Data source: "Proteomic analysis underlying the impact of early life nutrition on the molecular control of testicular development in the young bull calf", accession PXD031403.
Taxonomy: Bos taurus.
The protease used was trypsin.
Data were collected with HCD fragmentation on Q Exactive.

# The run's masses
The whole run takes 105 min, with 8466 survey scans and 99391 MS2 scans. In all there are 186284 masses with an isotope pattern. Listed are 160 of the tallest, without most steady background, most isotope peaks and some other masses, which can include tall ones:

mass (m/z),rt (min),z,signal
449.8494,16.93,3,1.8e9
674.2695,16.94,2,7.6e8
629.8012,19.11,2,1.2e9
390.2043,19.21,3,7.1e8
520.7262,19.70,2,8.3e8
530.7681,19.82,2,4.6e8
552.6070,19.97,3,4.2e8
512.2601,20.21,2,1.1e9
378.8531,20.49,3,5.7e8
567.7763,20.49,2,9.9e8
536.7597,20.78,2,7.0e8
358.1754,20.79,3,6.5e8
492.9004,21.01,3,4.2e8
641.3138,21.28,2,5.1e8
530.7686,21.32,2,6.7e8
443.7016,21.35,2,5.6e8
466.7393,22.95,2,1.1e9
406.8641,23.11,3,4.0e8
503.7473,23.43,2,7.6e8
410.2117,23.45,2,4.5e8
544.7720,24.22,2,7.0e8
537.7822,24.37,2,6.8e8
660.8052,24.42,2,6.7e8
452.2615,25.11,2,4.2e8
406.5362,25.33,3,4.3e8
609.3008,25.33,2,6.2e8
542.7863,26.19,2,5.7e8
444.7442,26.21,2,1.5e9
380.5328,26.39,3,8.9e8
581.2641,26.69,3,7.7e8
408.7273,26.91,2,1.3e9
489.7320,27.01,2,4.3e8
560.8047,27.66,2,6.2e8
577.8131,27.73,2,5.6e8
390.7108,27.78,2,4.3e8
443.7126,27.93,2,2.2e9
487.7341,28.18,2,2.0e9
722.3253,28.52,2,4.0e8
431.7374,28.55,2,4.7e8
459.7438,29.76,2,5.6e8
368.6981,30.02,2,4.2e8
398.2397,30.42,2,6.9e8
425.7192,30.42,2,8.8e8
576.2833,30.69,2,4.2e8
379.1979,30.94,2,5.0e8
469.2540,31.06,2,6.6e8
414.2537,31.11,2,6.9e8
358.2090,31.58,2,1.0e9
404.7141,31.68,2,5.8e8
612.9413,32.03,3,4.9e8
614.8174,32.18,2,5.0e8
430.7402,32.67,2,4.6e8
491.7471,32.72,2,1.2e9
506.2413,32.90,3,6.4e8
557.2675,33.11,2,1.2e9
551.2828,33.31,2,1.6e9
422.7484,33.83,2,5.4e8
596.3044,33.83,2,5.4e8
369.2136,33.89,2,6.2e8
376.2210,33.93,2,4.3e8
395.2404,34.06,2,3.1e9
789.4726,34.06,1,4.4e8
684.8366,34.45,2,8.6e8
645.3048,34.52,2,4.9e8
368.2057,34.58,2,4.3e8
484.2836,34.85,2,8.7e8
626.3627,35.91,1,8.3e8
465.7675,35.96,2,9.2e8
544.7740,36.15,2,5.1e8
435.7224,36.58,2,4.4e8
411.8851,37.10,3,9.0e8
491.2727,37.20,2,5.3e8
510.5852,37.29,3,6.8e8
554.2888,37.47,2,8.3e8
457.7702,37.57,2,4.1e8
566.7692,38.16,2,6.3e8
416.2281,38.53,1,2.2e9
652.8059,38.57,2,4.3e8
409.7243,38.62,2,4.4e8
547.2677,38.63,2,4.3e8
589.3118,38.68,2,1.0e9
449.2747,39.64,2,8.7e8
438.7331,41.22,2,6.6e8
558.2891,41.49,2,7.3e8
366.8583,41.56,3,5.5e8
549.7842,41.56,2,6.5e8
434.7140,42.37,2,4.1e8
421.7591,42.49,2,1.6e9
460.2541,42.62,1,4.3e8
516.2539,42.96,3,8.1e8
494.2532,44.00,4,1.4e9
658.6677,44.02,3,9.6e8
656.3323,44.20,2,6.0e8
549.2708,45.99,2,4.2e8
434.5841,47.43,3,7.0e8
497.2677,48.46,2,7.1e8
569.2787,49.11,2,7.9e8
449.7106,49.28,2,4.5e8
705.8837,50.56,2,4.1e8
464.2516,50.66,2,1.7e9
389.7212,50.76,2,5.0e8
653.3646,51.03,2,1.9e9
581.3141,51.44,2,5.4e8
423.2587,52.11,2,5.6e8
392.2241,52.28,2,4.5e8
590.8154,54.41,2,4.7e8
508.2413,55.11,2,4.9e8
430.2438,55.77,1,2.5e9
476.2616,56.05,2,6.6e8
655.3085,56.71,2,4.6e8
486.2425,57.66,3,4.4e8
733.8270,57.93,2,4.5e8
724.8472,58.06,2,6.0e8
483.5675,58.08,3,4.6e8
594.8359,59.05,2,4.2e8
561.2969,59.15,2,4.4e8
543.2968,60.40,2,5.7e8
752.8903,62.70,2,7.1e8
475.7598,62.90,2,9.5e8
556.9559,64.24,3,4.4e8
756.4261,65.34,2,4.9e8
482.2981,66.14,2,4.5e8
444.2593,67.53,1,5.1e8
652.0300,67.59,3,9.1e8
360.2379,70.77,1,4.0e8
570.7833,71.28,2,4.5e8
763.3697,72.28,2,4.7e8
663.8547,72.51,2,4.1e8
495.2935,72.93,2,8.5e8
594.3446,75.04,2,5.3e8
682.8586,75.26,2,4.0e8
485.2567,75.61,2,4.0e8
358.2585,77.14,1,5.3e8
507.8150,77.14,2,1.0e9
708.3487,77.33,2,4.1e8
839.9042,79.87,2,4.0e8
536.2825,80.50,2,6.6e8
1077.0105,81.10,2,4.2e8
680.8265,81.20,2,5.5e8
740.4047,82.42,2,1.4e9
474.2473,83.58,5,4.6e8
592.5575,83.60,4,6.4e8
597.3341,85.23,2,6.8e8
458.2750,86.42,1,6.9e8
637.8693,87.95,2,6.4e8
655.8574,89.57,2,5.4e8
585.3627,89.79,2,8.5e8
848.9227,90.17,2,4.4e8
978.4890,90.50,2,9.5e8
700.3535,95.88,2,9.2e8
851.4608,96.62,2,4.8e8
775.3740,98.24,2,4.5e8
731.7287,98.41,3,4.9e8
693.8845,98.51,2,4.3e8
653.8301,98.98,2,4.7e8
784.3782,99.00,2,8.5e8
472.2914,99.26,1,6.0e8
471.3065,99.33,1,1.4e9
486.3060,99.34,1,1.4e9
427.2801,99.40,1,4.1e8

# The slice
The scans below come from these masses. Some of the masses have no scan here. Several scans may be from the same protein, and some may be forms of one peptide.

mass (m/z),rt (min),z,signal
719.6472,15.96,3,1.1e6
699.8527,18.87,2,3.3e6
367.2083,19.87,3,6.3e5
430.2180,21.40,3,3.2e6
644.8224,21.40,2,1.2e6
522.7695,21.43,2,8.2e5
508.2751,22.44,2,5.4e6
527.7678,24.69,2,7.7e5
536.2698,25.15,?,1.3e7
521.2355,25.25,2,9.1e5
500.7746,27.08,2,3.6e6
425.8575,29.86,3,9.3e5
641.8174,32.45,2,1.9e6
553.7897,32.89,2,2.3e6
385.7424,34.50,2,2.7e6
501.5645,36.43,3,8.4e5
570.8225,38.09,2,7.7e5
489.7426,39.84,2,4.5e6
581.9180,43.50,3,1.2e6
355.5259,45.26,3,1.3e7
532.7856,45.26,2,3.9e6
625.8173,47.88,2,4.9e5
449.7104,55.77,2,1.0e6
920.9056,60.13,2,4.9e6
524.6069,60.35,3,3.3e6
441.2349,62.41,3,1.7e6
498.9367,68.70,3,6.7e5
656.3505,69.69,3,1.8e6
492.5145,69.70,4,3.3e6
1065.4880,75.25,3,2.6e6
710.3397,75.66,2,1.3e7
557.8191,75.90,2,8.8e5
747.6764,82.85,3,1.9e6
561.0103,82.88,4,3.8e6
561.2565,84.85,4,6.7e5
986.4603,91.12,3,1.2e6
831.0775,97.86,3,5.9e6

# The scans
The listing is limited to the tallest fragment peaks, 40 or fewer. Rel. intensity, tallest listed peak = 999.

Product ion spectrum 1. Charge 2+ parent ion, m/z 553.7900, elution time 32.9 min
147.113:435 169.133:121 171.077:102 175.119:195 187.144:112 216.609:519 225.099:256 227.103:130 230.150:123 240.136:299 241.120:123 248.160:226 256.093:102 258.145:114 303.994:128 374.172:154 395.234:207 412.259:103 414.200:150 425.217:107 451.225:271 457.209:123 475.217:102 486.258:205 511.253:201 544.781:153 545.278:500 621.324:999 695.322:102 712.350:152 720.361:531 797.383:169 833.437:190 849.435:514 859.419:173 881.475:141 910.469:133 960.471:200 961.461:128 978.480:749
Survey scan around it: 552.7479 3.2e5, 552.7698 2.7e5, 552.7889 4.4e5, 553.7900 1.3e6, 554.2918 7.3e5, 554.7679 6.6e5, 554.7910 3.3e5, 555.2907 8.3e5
Best hit: KEEVPEFTK
Confidence: 99%
From: NADPH--cytochrome P450 reductase (POR, Q3SYT8)
Ion assignments: 621.324: y5, 978.480: y8, 849.435: y7, 545.278: p-NH3++, 147.113: y1, 240.136: b2-H2O, 248.160: y2, 486.258: b4, 960.471: b8, 859.419: b7, 374.172: int. PEF, 544.781: p-H2O++, 712.350: b6, 227.103: int. PE, 241.120: b2-NH3, 230.150: a2, 258.145: b2, 425.217: y7++, 695.322: b6-NH3, 475.217: int. PEFT

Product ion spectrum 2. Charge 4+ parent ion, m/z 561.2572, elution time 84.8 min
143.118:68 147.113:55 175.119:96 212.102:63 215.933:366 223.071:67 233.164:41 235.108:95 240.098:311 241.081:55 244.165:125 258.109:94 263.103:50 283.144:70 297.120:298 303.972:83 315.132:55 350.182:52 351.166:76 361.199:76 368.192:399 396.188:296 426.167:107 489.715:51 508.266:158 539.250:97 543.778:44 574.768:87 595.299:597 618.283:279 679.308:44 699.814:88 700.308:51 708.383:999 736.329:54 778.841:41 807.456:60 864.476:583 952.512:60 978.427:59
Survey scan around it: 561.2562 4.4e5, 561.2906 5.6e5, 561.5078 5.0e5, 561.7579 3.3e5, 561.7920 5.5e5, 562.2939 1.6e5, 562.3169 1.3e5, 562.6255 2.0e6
Best hit: YFDFLSAYSAVN[Deamidated]QGHC[Carbamidomethyl]HPK
Confidence: 50%
Runners-up: YFDFLSAYSAVNQ[Deamidated]GHC[Carbamidomethyl]HPK, probability 20%
From: Ornithine aminotransferase, mitochondrial (OAT, Q3ZCF5), if the peptide is right
Ion assignments for the leading candidate: 618.283: y11++, 244.165: y2, 426.167: b3, 539.250: y9++, 699.814: y12++, 574.768: y10++, 283.144: a2, 978.427: y8, 147.113: y1, 489.715: y8++

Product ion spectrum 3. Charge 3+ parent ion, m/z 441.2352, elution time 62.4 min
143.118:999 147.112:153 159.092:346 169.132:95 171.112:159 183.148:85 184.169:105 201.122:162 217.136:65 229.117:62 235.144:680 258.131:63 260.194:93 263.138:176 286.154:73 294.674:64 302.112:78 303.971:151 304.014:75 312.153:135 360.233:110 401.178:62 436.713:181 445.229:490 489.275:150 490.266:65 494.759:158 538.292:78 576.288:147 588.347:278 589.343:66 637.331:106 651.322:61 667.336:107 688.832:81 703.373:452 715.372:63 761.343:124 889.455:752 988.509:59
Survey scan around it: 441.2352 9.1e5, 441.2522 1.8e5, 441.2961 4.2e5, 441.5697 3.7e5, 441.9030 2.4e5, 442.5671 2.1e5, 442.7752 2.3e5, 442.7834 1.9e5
Best hit: GIYVWDVEGRK
Confidence: 99%
From: Ornithine aminotransferase, mitochondrial (OAT, Q3ZCF5)
Ion assignments: 143.118: a2, 889.455: y7, 235.144: int. YV-CO, 445.229: y7++, 703.373: y6, 159.092: Imm-W, 588.347: y5, 436.713: y7-NH3++, 263.138: int. YV, 201.122: int. VE-CO, 171.112: b2, 494.759: y8++, 147.112: y1, 489.275: y4, 576.288: y9++, 360.233: y3, 302.112: int. WD, 286.154: int. VW, 294.674: y5++, 401.178: int. VWD, 229.117: int. VE, 988.509: y8

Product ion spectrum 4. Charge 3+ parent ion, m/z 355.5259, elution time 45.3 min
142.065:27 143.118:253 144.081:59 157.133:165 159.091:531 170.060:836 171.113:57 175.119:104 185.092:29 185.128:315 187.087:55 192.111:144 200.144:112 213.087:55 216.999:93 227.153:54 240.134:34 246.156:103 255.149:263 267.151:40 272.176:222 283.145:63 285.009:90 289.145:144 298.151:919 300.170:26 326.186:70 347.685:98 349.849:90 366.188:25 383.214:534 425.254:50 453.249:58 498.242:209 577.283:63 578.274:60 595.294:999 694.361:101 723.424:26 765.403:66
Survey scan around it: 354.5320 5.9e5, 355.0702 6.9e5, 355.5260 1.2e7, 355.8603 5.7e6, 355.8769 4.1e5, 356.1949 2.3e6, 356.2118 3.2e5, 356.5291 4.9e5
Best hit: WLAVPDHAR
Confidence: 99%
From: Enoyl-CoA delta isomerase 1, mitochondrial (DCI, Q2NL38)
Ion assignments: 595.294: y5, 298.151: y5++, 383.214: y3, 159.091: Imm-W, 185.128: int. LA, 143.118: int. AV-CO, 272.176: a2, 498.242: y4, 157.133: int. LA-CO, 289.145: y5-H2O++, 192.111: y3++, 175.119: y1, 246.156: y2, 694.361: y6, 347.685: y6++, 349.849: p-NH3+++, 765.403: y7, 577.283: y5-H2O, 171.113: int. AV, 213.087: int. PD, 185.092: int. PD-CO, 300.170: b2, 366.188: y3-NH3

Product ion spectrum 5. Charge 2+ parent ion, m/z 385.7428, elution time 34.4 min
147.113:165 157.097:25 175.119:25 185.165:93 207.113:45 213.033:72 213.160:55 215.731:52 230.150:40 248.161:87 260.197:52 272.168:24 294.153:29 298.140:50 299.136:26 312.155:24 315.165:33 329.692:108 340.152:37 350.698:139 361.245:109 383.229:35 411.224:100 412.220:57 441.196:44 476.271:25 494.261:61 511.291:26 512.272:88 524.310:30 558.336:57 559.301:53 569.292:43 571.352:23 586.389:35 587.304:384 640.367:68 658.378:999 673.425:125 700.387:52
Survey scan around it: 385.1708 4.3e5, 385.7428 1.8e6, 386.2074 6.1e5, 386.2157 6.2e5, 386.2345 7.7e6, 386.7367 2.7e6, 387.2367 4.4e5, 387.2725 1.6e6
Best hit: PSNLVLK
Confidence: 99%
From: Peptidyl-prolyl cis-trans isomerase (PPIL4, F1N6W2)
Ion assignments: 147.113: y1, 673.425: y6, 494.261: b5-NH3, 412.220: b4, 260.197: y2, 586.389: y5, 299.136: b3, 511.291: b5, 157.097: a2

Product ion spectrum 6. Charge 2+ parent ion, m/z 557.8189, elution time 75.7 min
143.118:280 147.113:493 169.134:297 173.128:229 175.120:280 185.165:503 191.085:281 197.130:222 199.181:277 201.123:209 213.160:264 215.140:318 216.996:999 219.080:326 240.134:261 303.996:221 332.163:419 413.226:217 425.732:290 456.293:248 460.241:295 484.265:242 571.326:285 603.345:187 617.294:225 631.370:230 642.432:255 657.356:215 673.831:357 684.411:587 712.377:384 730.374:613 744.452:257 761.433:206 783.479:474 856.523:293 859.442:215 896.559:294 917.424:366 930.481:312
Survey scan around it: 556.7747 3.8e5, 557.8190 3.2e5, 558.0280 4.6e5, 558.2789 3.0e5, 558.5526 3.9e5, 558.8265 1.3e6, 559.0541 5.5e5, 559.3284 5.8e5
Best hit: M[Oxidation]ALVLDALPR
Confidence: 99%
From: Flotillin-2 (FLOT2, A6QLR4)
Ion assignments: 730.374: b7, 684.411: y6, 783.479: y7, 332.163: b3, 712.377: b7-H2O, 219.080: b2, 896.559: y8, 571.326: y5, 191.085: a2, 175.120: y1, 456.293: y4, 413.226: b4-H2O

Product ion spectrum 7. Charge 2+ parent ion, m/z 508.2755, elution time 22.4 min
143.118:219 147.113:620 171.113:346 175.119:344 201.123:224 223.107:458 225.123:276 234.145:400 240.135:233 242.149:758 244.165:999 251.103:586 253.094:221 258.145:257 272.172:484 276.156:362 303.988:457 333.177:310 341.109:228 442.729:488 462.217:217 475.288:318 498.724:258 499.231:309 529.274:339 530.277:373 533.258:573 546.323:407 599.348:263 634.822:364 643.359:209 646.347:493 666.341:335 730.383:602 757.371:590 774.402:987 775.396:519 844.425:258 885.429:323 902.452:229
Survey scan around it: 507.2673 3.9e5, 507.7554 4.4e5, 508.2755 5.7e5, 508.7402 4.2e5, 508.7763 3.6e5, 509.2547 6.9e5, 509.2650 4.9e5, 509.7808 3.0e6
Best hit: IQQIAEGEK
Confidence: 99%
From: Flotillin-2 (FLOT2, A6QLR4)
Ion assignments: 774.402: y7, 242.149: b2, 147.113: y1, 757.371: y7-NH3, 533.258: y5, 646.347: y6, 442.729: y8-H2O++, 276.156: y2, 666.341: b6-NH3, 885.429: y8-NH3, 333.177: y3, 225.123: b2-NH3, 258.145: y2-H2O, 902.452: y8, 462.217: y4

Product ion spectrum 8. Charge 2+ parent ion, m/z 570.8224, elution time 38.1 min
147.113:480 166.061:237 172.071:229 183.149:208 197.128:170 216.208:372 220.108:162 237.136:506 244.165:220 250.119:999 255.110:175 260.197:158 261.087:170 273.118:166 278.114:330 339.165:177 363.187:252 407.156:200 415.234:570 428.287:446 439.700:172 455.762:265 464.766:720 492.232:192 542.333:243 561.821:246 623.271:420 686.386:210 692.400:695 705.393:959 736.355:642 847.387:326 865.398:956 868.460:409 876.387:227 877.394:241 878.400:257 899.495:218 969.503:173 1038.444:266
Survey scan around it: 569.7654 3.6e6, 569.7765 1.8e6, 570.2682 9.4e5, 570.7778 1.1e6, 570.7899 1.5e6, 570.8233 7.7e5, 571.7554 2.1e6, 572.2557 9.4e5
Best hit: QLNVNPQISK
Confidence: 90%
From: tRNA (guanine(37)-N(1))-methyltransferase (TRMT5, Q3MHN8)
Ion assignments: 147.113: y1, 561.821: p-H2O++, 899.495: y8, 686.386: y6, 339.165: b3-NH3
Probably mixed in: NYELMESEK (2+), giving 278.114: b2, 363.187: y3, 407.156: b3, 492.232: y4, 623.271: y5, 736.355: y6, 865.398: y7

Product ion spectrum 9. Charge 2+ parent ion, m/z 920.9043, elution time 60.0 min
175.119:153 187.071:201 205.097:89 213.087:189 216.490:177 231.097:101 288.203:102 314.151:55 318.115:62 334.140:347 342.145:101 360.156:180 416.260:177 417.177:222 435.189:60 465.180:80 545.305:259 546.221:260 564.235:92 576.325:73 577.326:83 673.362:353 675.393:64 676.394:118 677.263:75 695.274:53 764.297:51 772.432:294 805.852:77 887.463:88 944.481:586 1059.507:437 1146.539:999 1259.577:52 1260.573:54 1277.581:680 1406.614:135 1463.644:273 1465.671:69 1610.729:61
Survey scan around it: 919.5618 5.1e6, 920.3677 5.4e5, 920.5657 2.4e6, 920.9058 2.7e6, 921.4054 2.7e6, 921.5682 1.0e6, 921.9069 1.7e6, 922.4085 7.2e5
Best hit: ETFGEMSDGDVQEQLR
Confidence: 99%
From: Matrix-remodeling-associated protein 7 helical domain-containing protein (MXRA7, A0A3Q1MG99)
Ion assignments: 1146.539: y10, 1277.581: y11, 944.481: y8, 1059.507: y9, 673.362: y5, 334.140: int. FGE, 772.432: y6, 1463.644: y13, 546.221: b5-H2O, 545.305: y4, 417.177: b4-H2O, 187.071: int. GE, 213.087: b2-H2O, 360.156: b3-H2O, 416.260: y3, 175.119: y1, 1406.614: y12, 288.203: y2, 231.097: b2, 564.235: b5, 205.097: int. FG, 887.463: y7, 465.180: int. FGEM, 805.852: y14++, 677.263: b6-H2O, 318.115: int. GEM, 435.189: b4, 1260.573: y11-H2O isotope, 695.274: b6, 1259.577: y11-H2O, 764.297: b7-H2O

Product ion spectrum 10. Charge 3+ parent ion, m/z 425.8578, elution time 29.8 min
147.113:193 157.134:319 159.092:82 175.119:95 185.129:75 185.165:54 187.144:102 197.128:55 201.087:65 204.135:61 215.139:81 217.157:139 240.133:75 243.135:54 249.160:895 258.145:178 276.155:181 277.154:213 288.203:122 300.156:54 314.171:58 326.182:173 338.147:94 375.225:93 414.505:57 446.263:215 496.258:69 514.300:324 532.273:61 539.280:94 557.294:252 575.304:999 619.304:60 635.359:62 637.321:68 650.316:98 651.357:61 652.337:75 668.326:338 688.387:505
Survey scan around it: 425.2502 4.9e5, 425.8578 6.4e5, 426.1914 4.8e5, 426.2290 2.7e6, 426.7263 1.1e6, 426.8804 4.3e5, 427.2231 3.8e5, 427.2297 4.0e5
Best hit: NPAHC[Carbamidomethyl]AEYWK
Confidence: 60%
From: Enoyl-CoA delta isomerase 1, mitochondrial (DCI, Q2NL38), if the peptide is right
Ion assignments: 147.113: y1, 159.092: Imm-W, 496.258: y3

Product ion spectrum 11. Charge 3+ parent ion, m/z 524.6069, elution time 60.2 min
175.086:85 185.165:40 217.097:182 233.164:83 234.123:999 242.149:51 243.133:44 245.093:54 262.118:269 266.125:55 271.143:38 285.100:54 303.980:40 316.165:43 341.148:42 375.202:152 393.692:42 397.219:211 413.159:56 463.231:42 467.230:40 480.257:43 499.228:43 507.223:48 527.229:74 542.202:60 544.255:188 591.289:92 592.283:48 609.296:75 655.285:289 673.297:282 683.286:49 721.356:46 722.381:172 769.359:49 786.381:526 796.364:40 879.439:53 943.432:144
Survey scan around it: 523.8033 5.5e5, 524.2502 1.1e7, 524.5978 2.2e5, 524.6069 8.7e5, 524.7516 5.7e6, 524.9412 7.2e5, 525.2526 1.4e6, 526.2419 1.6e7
Best hit: LQEEHSLQDVVFK
Confidence: 60%
From: Endoplasmic reticulum-Golgi intermediate compartment protein (ERGIC2, Q0IIJ1), if the peptide is right
Ion assignments: 242.149: b2, 721.356: y12-NH3++
Probably mixed in: NFLEM[Oxidation]HQL (2+), giving 262.118: b2, 375.202: b3, 397.219: y3, 544.255: y4, 673.297: y5, 786.381: y6

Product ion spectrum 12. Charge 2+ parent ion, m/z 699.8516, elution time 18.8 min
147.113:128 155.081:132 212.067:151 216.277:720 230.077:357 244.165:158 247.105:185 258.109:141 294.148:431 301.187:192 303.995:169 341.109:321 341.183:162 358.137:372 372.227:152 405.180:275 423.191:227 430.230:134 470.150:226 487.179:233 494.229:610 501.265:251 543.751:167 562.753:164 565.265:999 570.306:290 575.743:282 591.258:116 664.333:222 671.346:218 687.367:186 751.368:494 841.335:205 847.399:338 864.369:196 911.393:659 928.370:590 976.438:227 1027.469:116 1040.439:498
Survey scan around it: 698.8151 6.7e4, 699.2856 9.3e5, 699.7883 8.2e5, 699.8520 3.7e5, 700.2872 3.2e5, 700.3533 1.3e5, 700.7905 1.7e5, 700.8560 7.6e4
Best hit: no reliable match
Several fragments fit a peptide of similar m/z: DNQEC[Carbamidomethyl]SVAAEM[Oxidation]K (2+), giving 147.113: y1, 230.077: b2, 294.148: y2, 358.137: b3, 423.191: y3, 487.179: b4, 494.229: y4, 565.265: y5, 664.333: y6, 751.368: y7, 911.393: y8, 1040.439: y9

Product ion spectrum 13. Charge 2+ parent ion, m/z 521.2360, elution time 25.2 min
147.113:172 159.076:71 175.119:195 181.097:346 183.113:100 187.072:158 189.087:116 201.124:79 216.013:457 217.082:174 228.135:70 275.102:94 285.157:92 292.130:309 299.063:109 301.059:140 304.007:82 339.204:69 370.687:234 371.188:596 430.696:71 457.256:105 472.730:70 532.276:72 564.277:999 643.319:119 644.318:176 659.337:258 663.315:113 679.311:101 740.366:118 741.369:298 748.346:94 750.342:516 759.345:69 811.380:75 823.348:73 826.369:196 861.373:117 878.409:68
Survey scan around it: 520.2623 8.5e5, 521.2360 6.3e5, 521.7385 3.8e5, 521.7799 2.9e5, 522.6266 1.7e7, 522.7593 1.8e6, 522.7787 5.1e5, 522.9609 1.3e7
Best hit: YQADPYER
Confidence: 99%
From: Peptidyl-prolyl cis-trans isomerase (PPIL4, F1N6W2)
Ion assignments: 564.277: y4, 750.342: y6, 292.130: b2, 175.119: y1, 861.373: y7-NH3, 679.311: y5, 275.102: b2-NH3, 430.696: y7-H2O++, 878.409: y7

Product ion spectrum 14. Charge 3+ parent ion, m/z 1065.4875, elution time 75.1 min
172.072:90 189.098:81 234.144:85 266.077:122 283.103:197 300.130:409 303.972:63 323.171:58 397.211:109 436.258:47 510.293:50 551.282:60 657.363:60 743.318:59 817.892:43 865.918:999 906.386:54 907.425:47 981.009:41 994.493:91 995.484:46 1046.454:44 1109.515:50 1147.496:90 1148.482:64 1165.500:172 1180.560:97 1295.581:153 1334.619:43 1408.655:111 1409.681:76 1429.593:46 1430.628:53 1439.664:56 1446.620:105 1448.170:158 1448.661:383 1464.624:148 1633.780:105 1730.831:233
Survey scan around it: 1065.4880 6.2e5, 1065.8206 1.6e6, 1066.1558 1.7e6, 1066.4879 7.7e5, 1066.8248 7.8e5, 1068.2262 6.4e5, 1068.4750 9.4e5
Best hit: not identified

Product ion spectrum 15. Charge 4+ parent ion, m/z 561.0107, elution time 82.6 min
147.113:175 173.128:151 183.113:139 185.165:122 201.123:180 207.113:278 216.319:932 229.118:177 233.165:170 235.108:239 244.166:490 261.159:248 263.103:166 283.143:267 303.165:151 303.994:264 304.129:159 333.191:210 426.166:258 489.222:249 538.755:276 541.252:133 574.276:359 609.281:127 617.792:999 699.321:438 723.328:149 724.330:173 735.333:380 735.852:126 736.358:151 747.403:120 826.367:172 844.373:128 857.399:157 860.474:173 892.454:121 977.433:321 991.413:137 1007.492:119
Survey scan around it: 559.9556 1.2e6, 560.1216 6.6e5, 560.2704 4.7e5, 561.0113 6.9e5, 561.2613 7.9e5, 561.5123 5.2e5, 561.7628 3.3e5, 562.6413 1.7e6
Best hit: YFDFLSAYSAVNQGHC[Carbamidomethyl]HPK
Confidence: 99%
From: Ornithine aminotransferase, mitochondrial (OAT, Q3ZCF5)
Ion assignments: 617.792: y11++, 244.166: y2, 699.321: y12++, 735.333: y6, 574.276: y10++, 977.433: y8, 207.113: int. AY-CO, 538.755: y9++, 283.143: a2, 426.166: b3, 489.222: y8++, 261.159: int. FL, 235.108: int. AY, 201.123: int. LS, 147.113: y1, 826.367: b7-H2O, 233.165: int. FL-CO, 263.103: int. FD, 173.128: int. LS-CO, 183.113: int. LS-H2O, 541.252: y4, 609.281: y11-NH3++

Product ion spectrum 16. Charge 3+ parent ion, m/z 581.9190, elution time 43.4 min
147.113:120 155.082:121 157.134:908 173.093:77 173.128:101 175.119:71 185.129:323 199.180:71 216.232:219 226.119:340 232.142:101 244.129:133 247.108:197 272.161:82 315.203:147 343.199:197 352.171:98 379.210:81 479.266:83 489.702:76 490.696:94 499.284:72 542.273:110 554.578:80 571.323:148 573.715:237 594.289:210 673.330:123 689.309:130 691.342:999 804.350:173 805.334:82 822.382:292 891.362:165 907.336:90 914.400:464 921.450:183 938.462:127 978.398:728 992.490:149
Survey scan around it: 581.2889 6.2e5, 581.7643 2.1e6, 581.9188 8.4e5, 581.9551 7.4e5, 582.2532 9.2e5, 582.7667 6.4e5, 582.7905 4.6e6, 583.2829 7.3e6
Best hit: QYELMVHTDM[Oxidation]DM[Oxidation]AK
Confidence: 50%
From: NADPH--cytochrome P450 reductase (POR, Q3SYT8), if the peptide is right
Ion assignments: 147.113: y1, 490.696: y8++
Probably mixed in: AISSDM[Oxidation]YFGR (2+), giving 175.119: y1, 185.129: b2, 232.142: y2, 272.161: b3, 379.210: y3, 542.273: y4, 689.309: y5, 891.362: y7, 978.398: y8

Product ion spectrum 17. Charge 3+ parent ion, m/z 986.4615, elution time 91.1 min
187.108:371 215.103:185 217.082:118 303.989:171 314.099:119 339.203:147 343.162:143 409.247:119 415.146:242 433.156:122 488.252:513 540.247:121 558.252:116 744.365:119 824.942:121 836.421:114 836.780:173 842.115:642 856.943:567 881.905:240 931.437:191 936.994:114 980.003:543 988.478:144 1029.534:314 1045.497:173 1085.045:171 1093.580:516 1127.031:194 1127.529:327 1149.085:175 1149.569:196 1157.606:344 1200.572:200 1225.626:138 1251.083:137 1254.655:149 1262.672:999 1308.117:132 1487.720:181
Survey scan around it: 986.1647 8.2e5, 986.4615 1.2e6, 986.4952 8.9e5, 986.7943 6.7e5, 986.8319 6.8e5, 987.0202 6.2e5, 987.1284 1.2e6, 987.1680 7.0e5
Best hit: DVQNTFYDIVAEQGAM[Oxidation]EHAQAVDYVK
Confidence: 90%
From: NADPH--cytochrome P450 reductase (POR, Q3SYT8)
Ion assignments: 187.108: a2, 1127.529: y20++ isotope, 881.905: y16++, 1200.572: y21++, 1127.031: y20++, 931.437: y17++, 215.103: b2, 1045.497: y19++, 343.162: b3, 1251.083: y22++, 1308.117: y23++, 540.247: b5-H2O, 409.247: y3, 558.252: b5

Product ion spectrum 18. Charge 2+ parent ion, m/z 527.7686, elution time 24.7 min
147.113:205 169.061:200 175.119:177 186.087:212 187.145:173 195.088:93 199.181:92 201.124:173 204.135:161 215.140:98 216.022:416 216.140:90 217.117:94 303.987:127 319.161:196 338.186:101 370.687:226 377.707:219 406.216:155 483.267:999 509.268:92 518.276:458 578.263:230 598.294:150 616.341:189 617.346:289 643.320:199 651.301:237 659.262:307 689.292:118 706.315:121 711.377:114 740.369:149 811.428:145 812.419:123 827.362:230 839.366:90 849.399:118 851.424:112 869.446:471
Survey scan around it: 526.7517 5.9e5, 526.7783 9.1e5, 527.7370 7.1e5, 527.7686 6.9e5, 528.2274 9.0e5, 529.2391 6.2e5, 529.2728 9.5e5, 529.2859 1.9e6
Best hit: GQGTLDPGGPR
Confidence: 99%
From: Chromobox 8 (CBX8, Q0P596)
Ion assignments: 483.267: y5, 869.446: y9, 186.087: b2, 169.061: b2-NH3, 175.119: y1, 598.294: y6, 812.419: y8, 711.377: y7

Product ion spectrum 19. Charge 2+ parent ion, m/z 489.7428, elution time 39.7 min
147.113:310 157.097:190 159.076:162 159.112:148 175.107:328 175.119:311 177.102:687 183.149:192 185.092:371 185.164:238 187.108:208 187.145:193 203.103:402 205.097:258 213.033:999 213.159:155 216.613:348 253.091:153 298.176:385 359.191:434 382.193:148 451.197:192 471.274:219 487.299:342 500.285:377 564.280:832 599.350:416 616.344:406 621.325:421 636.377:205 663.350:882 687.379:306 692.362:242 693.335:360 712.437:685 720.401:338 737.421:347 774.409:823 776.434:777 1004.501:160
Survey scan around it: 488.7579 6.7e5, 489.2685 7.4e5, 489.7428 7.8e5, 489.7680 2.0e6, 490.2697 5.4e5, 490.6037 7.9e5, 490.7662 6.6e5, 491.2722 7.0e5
Best hit: EEVPEFTK
Confidence: 90%
From: NADPH--cytochrome P450 reductase (POR, Q3SYT8)
Ion assignments: 621.325: y5, 720.401: y6, 147.113: y1
Probably mixed in: GFSAEQIAR (2+), giving 175.119: y1, 205.097: b2, 487.299: y4, 616.344: y5, 687.379: y6, 774.409: y7

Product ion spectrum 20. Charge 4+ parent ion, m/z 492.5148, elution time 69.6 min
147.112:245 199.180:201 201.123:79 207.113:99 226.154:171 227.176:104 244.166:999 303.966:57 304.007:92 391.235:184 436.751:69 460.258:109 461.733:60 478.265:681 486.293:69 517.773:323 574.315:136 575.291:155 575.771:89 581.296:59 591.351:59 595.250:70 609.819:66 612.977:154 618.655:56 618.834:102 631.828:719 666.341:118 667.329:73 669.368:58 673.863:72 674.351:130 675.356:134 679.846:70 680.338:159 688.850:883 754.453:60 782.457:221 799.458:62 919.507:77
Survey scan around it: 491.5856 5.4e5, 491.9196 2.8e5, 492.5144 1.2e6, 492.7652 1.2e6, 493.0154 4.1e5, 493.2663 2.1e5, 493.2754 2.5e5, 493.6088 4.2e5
Best hit: IIDRNGIHDLDNISFPK
Confidence: 99%
From: Proteasome subunit beta type-2 (PSMB2, Q5E9K0)
Ion assignments: 244.166: y2, 688.850: b12++, 631.828: b11++, 478.265: y4, 517.773: b9++, 147.112: y1, 782.457: b7, 199.180: a2, 391.235: y3, 226.154: y2-H2O, 680.338: b12-NH3++, 575.291: b15+++, 574.315: b10++, 460.258: b8++, 227.176: b2, 201.123: int. IS, 919.507: b8, 679.846: b12-H2O++, 754.453: a7, 591.351: y5, 669.368: b6, 618.655: y16+++

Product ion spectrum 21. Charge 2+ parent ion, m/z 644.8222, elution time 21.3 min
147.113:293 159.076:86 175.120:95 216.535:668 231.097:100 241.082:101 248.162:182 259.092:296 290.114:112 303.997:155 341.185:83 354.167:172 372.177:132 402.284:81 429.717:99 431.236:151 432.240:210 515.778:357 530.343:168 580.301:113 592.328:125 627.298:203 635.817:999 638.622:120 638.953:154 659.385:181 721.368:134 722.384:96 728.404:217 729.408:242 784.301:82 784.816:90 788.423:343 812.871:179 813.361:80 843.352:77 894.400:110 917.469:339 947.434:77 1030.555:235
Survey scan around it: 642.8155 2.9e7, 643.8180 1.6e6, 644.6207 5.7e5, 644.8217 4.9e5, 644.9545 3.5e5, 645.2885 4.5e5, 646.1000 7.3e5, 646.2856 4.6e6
Best hit: EELEEEQRVK
Confidence: 99%
From: Matrix-remodeling-associated protein 7 helical domain-containing protein (MXRA7, A0A3Q1MG99)
Ion assignments: 635.817: p-H2O++, 515.778: y8++, 788.423: y6, 917.469: y7, 259.092: b2, 147.113: y1, 1030.555: y8, 659.385: y5, 354.167: b3-H2O, 530.343: y4, 372.177: b3, 580.301: y9++, 241.082: b2-H2O, 231.097: a2, 402.284: y3

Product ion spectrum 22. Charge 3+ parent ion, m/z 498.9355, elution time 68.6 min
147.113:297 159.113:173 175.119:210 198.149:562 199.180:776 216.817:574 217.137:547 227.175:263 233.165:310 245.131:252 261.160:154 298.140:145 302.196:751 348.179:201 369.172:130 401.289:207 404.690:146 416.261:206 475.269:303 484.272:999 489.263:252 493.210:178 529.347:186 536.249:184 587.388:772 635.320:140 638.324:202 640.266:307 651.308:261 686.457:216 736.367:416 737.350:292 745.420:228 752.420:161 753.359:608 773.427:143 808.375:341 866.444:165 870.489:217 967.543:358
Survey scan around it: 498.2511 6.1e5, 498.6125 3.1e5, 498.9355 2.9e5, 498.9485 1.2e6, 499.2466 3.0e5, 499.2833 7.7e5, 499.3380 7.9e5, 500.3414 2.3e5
Best hit: EGHVEVVSELLQR
Confidence: 70%
From: Ankyrin 3 (ANK3, A0AAA9TB66), if the peptide is right
Ion assignments: 651.308: b6, 745.420: y6, 175.119: y1, 416.261: y3, 529.347: y4

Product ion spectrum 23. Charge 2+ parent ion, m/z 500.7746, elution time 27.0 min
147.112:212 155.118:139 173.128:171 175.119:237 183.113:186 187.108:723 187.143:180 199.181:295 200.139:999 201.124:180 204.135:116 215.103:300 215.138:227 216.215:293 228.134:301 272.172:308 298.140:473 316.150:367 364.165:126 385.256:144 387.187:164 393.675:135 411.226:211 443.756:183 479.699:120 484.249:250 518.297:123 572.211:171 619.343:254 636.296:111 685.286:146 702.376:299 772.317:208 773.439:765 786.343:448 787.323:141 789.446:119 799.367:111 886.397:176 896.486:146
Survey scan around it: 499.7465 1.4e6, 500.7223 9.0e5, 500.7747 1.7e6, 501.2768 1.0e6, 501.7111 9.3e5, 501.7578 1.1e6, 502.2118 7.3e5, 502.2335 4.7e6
Best hit: NPGITSAVNK
Confidence: 90%
From: tRNA (guanine(37)-N(1))-methyltransferase (TRMT5, Q3MHN8)
Ion assignments: 619.343: y6, 147.112: y1, 443.756: y9++, 518.297: y5, 789.446: y8

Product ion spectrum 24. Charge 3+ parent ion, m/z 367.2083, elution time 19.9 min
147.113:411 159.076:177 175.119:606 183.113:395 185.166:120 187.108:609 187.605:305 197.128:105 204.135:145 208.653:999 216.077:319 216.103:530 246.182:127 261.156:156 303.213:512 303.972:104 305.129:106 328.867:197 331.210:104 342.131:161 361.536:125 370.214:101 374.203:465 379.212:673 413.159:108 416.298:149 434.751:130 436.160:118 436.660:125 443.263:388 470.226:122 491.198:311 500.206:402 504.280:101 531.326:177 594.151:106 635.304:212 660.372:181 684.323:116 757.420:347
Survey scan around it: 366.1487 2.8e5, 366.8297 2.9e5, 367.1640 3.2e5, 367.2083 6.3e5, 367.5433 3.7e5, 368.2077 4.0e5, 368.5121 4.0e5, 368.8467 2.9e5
Best hit: DVKPEDIKR
Confidence: 99%
From: Mitochondrial-processing peptidase subunit alpha (PMPCA, Q0P5M8)
Ion assignments: 208.653: y3++, 379.212: y6++, 187.108: a2, 175.119: y1, 303.213: y2, 443.263: y7++, 757.420: y6, 328.867: y8+++, 660.372: y5, 531.326: y4, 342.131: int. PED, 416.298: y3, 434.751: y7-NH3++, 361.536: p-NH3+++, 470.226: int. KPED, 684.323: b6, 370.214: y6-H2O++

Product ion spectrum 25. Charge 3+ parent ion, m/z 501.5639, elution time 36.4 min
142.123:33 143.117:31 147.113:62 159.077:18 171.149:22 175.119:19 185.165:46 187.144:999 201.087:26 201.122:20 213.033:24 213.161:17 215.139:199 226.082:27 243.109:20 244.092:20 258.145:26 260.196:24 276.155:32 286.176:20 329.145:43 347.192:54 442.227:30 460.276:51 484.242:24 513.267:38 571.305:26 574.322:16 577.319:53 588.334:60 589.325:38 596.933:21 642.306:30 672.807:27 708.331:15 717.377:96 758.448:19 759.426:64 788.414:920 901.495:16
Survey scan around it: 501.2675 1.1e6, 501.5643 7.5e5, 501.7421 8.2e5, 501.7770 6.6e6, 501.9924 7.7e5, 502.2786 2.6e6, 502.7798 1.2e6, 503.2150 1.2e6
Best hit: SADLEHDQTMLDK
Confidence: 90%
From: CLIP-associating protein 1 (CLASP1, G3N2Y5)
Ion assignments: 147.113: y1, 672.807: y11++, 159.077: b2, 708.331: y12++

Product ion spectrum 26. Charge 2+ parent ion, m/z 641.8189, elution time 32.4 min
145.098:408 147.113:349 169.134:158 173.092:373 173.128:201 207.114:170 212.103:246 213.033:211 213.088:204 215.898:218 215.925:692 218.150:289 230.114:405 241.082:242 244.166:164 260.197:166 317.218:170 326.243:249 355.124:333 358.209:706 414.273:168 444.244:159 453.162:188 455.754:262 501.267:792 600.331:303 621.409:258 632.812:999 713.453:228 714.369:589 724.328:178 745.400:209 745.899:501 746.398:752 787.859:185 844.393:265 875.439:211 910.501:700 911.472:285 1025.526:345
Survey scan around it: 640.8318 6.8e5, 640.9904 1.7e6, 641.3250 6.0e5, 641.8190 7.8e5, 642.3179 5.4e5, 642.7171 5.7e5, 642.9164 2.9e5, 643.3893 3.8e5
Best hit: QEDPVNVGPEAK
Confidence: 99%
From: Constitutive coactivator of peroxisome proliferator-activated receptor gamma (FAM120B, A6QNT4)
Ion assignments: 632.812: p-H2O++, 501.267: y5, 910.501: y9, 230.114: a2, 147.113: y1, 1025.526: y10, 355.124: b3-H2O, 600.331: y6, 218.150: y2, 455.754: y9++, 241.082: b2-NH3, 213.088: int. DP, 453.162: b4-NH3, 444.244: y4

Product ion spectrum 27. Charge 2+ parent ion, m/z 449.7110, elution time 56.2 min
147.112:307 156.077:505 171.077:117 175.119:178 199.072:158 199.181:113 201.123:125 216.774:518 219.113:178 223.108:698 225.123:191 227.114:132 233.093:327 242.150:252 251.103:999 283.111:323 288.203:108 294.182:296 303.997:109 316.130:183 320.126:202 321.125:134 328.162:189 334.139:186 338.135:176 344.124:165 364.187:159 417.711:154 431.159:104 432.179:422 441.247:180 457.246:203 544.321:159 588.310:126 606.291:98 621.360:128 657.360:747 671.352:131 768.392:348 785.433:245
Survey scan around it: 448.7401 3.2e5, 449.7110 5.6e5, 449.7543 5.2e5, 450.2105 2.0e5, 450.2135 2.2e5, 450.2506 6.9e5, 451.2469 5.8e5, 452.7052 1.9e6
Best hit: unidentified

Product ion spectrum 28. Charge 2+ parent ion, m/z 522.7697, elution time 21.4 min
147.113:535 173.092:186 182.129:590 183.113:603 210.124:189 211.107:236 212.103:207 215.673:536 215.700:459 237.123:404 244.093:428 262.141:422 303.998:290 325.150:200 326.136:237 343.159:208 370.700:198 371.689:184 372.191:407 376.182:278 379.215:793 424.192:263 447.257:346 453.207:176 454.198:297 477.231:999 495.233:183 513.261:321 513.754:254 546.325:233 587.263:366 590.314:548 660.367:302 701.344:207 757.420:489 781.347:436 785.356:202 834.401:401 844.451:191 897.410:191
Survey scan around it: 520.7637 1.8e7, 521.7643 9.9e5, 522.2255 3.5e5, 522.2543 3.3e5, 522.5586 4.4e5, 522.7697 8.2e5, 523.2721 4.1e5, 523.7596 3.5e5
Best hit: EASPNVSNVK
Confidence: 99%
From: a variant or close relative of Ankyrin 3 (ANK3, A0AAA9TB66)
Ion assignments: 379.215: y7++, 147.113: y1, 757.420: y7, 781.347: b8-H2O, 447.257: y4, 660.367: y6, 546.325: y5, 370.700: y7-NH3++, 844.451: y8, 173.092: a2

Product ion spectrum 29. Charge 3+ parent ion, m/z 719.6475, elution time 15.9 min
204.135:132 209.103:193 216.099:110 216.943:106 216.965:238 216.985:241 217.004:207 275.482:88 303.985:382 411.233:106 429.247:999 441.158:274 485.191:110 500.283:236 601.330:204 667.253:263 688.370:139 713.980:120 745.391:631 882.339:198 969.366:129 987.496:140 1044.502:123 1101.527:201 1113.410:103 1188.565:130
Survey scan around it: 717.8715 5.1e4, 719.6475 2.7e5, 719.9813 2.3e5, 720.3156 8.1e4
Best hit: no peptide assigned

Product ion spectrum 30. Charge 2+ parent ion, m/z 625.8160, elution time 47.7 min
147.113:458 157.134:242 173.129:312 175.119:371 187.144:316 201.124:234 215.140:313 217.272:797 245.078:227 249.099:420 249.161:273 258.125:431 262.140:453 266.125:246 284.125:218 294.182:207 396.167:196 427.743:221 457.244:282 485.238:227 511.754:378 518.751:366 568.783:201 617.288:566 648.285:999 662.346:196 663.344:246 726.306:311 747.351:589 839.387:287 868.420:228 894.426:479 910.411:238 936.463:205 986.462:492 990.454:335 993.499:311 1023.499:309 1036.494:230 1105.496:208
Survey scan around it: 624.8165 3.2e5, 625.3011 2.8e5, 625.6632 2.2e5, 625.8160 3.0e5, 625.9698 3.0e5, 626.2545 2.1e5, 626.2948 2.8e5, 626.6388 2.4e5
Best hit: TLPADYGDSLAK
Confidence: 90%
From: Upstream binding protein 1 (UBP1, E1BG95)
Ion assignments: 147.113: y1, 518.751: y10++, 187.144: a2, 215.140: b2, 201.124: y2-NH3, 1036.494: y10, 294.182: b3-H2O
Probably mixed in: EPLYVGVDDDK (2+), giving 262.140: y2, 648.285: y6, 747.351: y7, 910.411: y8, 1023.499: y9

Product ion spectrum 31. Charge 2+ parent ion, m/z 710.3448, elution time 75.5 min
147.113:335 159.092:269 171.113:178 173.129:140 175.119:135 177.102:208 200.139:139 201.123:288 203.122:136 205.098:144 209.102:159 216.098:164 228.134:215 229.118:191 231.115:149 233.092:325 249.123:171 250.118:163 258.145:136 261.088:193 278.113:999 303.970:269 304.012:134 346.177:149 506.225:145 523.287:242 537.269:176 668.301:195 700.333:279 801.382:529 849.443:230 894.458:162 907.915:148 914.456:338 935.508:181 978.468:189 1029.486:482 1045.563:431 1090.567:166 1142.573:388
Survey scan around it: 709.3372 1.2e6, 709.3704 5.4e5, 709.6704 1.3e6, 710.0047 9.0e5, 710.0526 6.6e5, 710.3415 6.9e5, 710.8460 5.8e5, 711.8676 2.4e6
Best hit: YNLDLTYENFK
Confidence: 99%
From: tRNA (guanine(37)-N(1))-methyltransferase (TRMT5, Q3MHN8)
Ion assignments: 278.113: b2, 801.382: y6, 1029.486: y8, 1142.573: y9, 914.456: y7, 147.113: y1, 201.123: int. LD-CO, 700.333: y5, 228.134: int. NL, 261.088: b2-NH3, 229.118: int. LD, 537.269: y4, 250.118: a2, 506.225: b4, 200.139: int. NL-CO

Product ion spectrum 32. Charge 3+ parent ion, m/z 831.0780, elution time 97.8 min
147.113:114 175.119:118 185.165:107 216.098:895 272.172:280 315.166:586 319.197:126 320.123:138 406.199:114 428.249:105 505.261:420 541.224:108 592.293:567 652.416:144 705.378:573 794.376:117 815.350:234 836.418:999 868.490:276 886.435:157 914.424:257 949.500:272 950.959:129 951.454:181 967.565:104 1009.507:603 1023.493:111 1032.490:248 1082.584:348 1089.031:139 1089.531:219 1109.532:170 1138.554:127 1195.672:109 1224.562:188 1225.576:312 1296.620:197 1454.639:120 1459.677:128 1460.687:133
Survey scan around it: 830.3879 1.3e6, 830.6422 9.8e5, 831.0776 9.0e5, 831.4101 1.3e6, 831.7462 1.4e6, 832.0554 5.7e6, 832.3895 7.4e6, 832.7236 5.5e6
Best hit: TNVLYELAQYASEPTEHEQLR
Confidence: 99%
From: NADPH--cytochrome P450 reductase (POR, Q3SYT8)
Ion assignments: 216.098: b2, 1009.507: y8, 315.166: b3, 505.261: y8++, 1225.576: y10, 1032.490: y17++, 1089.531: y18++ isotope, 1296.620: y11, 951.454: y16++ isotope, 886.435: y15++, 1089.031: y18++, 1460.687: y12 isotope, 950.959: y16++, 1459.677: y12, 1138.554: y9, 175.119: y1, 794.376: y13++, 406.199: int. LYE, 1023.493: y17-H2O++, 428.249: b4
Probably mixed in: FGDFIDVSEGPLIPR (2+), giving 272.172: y2, 320.123: b3, 652.416: y6, 868.490: y8, 1082.584: y10, 1195.672: y11

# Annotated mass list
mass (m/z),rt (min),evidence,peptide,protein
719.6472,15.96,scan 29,unknown,-
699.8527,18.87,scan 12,unknown,-
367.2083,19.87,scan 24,DVKPEDIKR,PMPCA
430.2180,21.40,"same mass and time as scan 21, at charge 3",EELEEEQRVK,MXRA7
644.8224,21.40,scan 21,EELEEEQRVK,MXRA7
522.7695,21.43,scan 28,EASPNVSNVK,a variant or close relative of ANK3
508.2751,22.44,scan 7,IQQIAEGEK,FLOT2
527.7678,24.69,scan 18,GQGTLDPGGPR,CBX8
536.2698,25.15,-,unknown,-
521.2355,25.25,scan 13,YQADPYER,PPIL4
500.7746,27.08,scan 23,NPGITSAVNK,TRMT5
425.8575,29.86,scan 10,NPAHC[Carbamidomethyl]AEYWK (uncertain),"DCI, if the peptide is right"
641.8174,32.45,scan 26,QEDPVNVGPEAK,FAM120B
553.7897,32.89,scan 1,KEEVPEFTK,POR
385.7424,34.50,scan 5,PSNLVLK,PPIL4
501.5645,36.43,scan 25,SADLEHDQTMLDK,CLASP1
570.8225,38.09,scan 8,QLNVNPQISK,TRMT5
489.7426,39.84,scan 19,EEVPEFTK,POR
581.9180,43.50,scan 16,QYELMVHTDM[Oxidation]DM[Oxidation]AK (uncertain),"POR, if the peptide is right"
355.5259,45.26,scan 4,WLAVPDHAR,DCI
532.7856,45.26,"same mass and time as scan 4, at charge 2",WLAVPDHAR,DCI
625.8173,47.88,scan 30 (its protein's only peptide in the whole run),TLPADYGDSLAK,UBP1 (rests on one peptide)
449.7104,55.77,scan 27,unknown,-
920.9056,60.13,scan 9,ETFGEMSDGDVQEQLR,MXRA7
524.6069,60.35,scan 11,LQEEHSLQDVVFK (uncertain),"ERGIC2, if the peptide is right"
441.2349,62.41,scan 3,GIYVWDVEGRK,OAT
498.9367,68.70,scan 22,EGHVEVVSELLQR (uncertain),"ANK3, if the peptide is right"
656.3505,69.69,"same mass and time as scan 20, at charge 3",IIDRNGIHDLDNISFPK,PSMB2
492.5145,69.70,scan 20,IIDRNGIHDLDNISFPK,PSMB2
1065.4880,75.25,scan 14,unknown,-
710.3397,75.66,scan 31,YNLDLTYENFK,TRMT5
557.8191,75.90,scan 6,M[Oxidation]ALVLDALPR,FLOT2
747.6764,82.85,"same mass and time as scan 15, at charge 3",YFDFLSAYSAVNQGHC[Carbamidomethyl]HPK,OAT
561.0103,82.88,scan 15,YFDFLSAYSAVNQGHC[Carbamidomethyl]HPK,OAT
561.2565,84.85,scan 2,YFDFLSAYSAVN[Deamidated]QGHC[Carbamidomethyl]HPK (uncertain),"OAT, if the peptide is right"
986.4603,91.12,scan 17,DVQNTFYDIVAEQGAM[Oxidation]EHAQAVDYVK,POR
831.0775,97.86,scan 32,TNVLYELAQYASEPTEHEQLR,POR

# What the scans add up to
- Scans 1, 17, 19 and 32: 4 peptides of NADPH--cytochrome P450 reductase (POR, Q3SYT8). These scans cover residues 48-56, 383-403 and 639-664 of its 678 residues. Scan 16 may belong here too.
- Scans 3 and 15: 2 peptides of Ornithine aminotransferase, mitochondrial (OAT, Q3ZCF5). These scans cover residues 67-96 of its 439 residues. Scan 2 may belong here too.
- Scans 5 and 13: 2 peptides of Peptidyl-prolyl cis-trans isomerase (PPIL4, F1N6W2). These scans cover residues 357-363 and 472-479 of its 503 residues.
- Scans 6 and 7: 2 peptides of Flotillin-2 (FLOT2, A6QLR4). These scans cover residues 297-305 and 357-366 of its 428 residues.
- Scans 8, 23 and 31: 3 peptides of tRNA (guanine(37)-N(1))-methyltransferase (TRMT5, Q3MHN8). These scans cover residues 159-179 and 228-237 of its 497 residues.
- Scans 9 and 21: 2 peptides of Matrix-remodeling-associated protein 7 helical domain-containing protein (MXRA7, A0A3Q1MG99). These scans cover residues 144-153 and 169-184 of its 188 residues.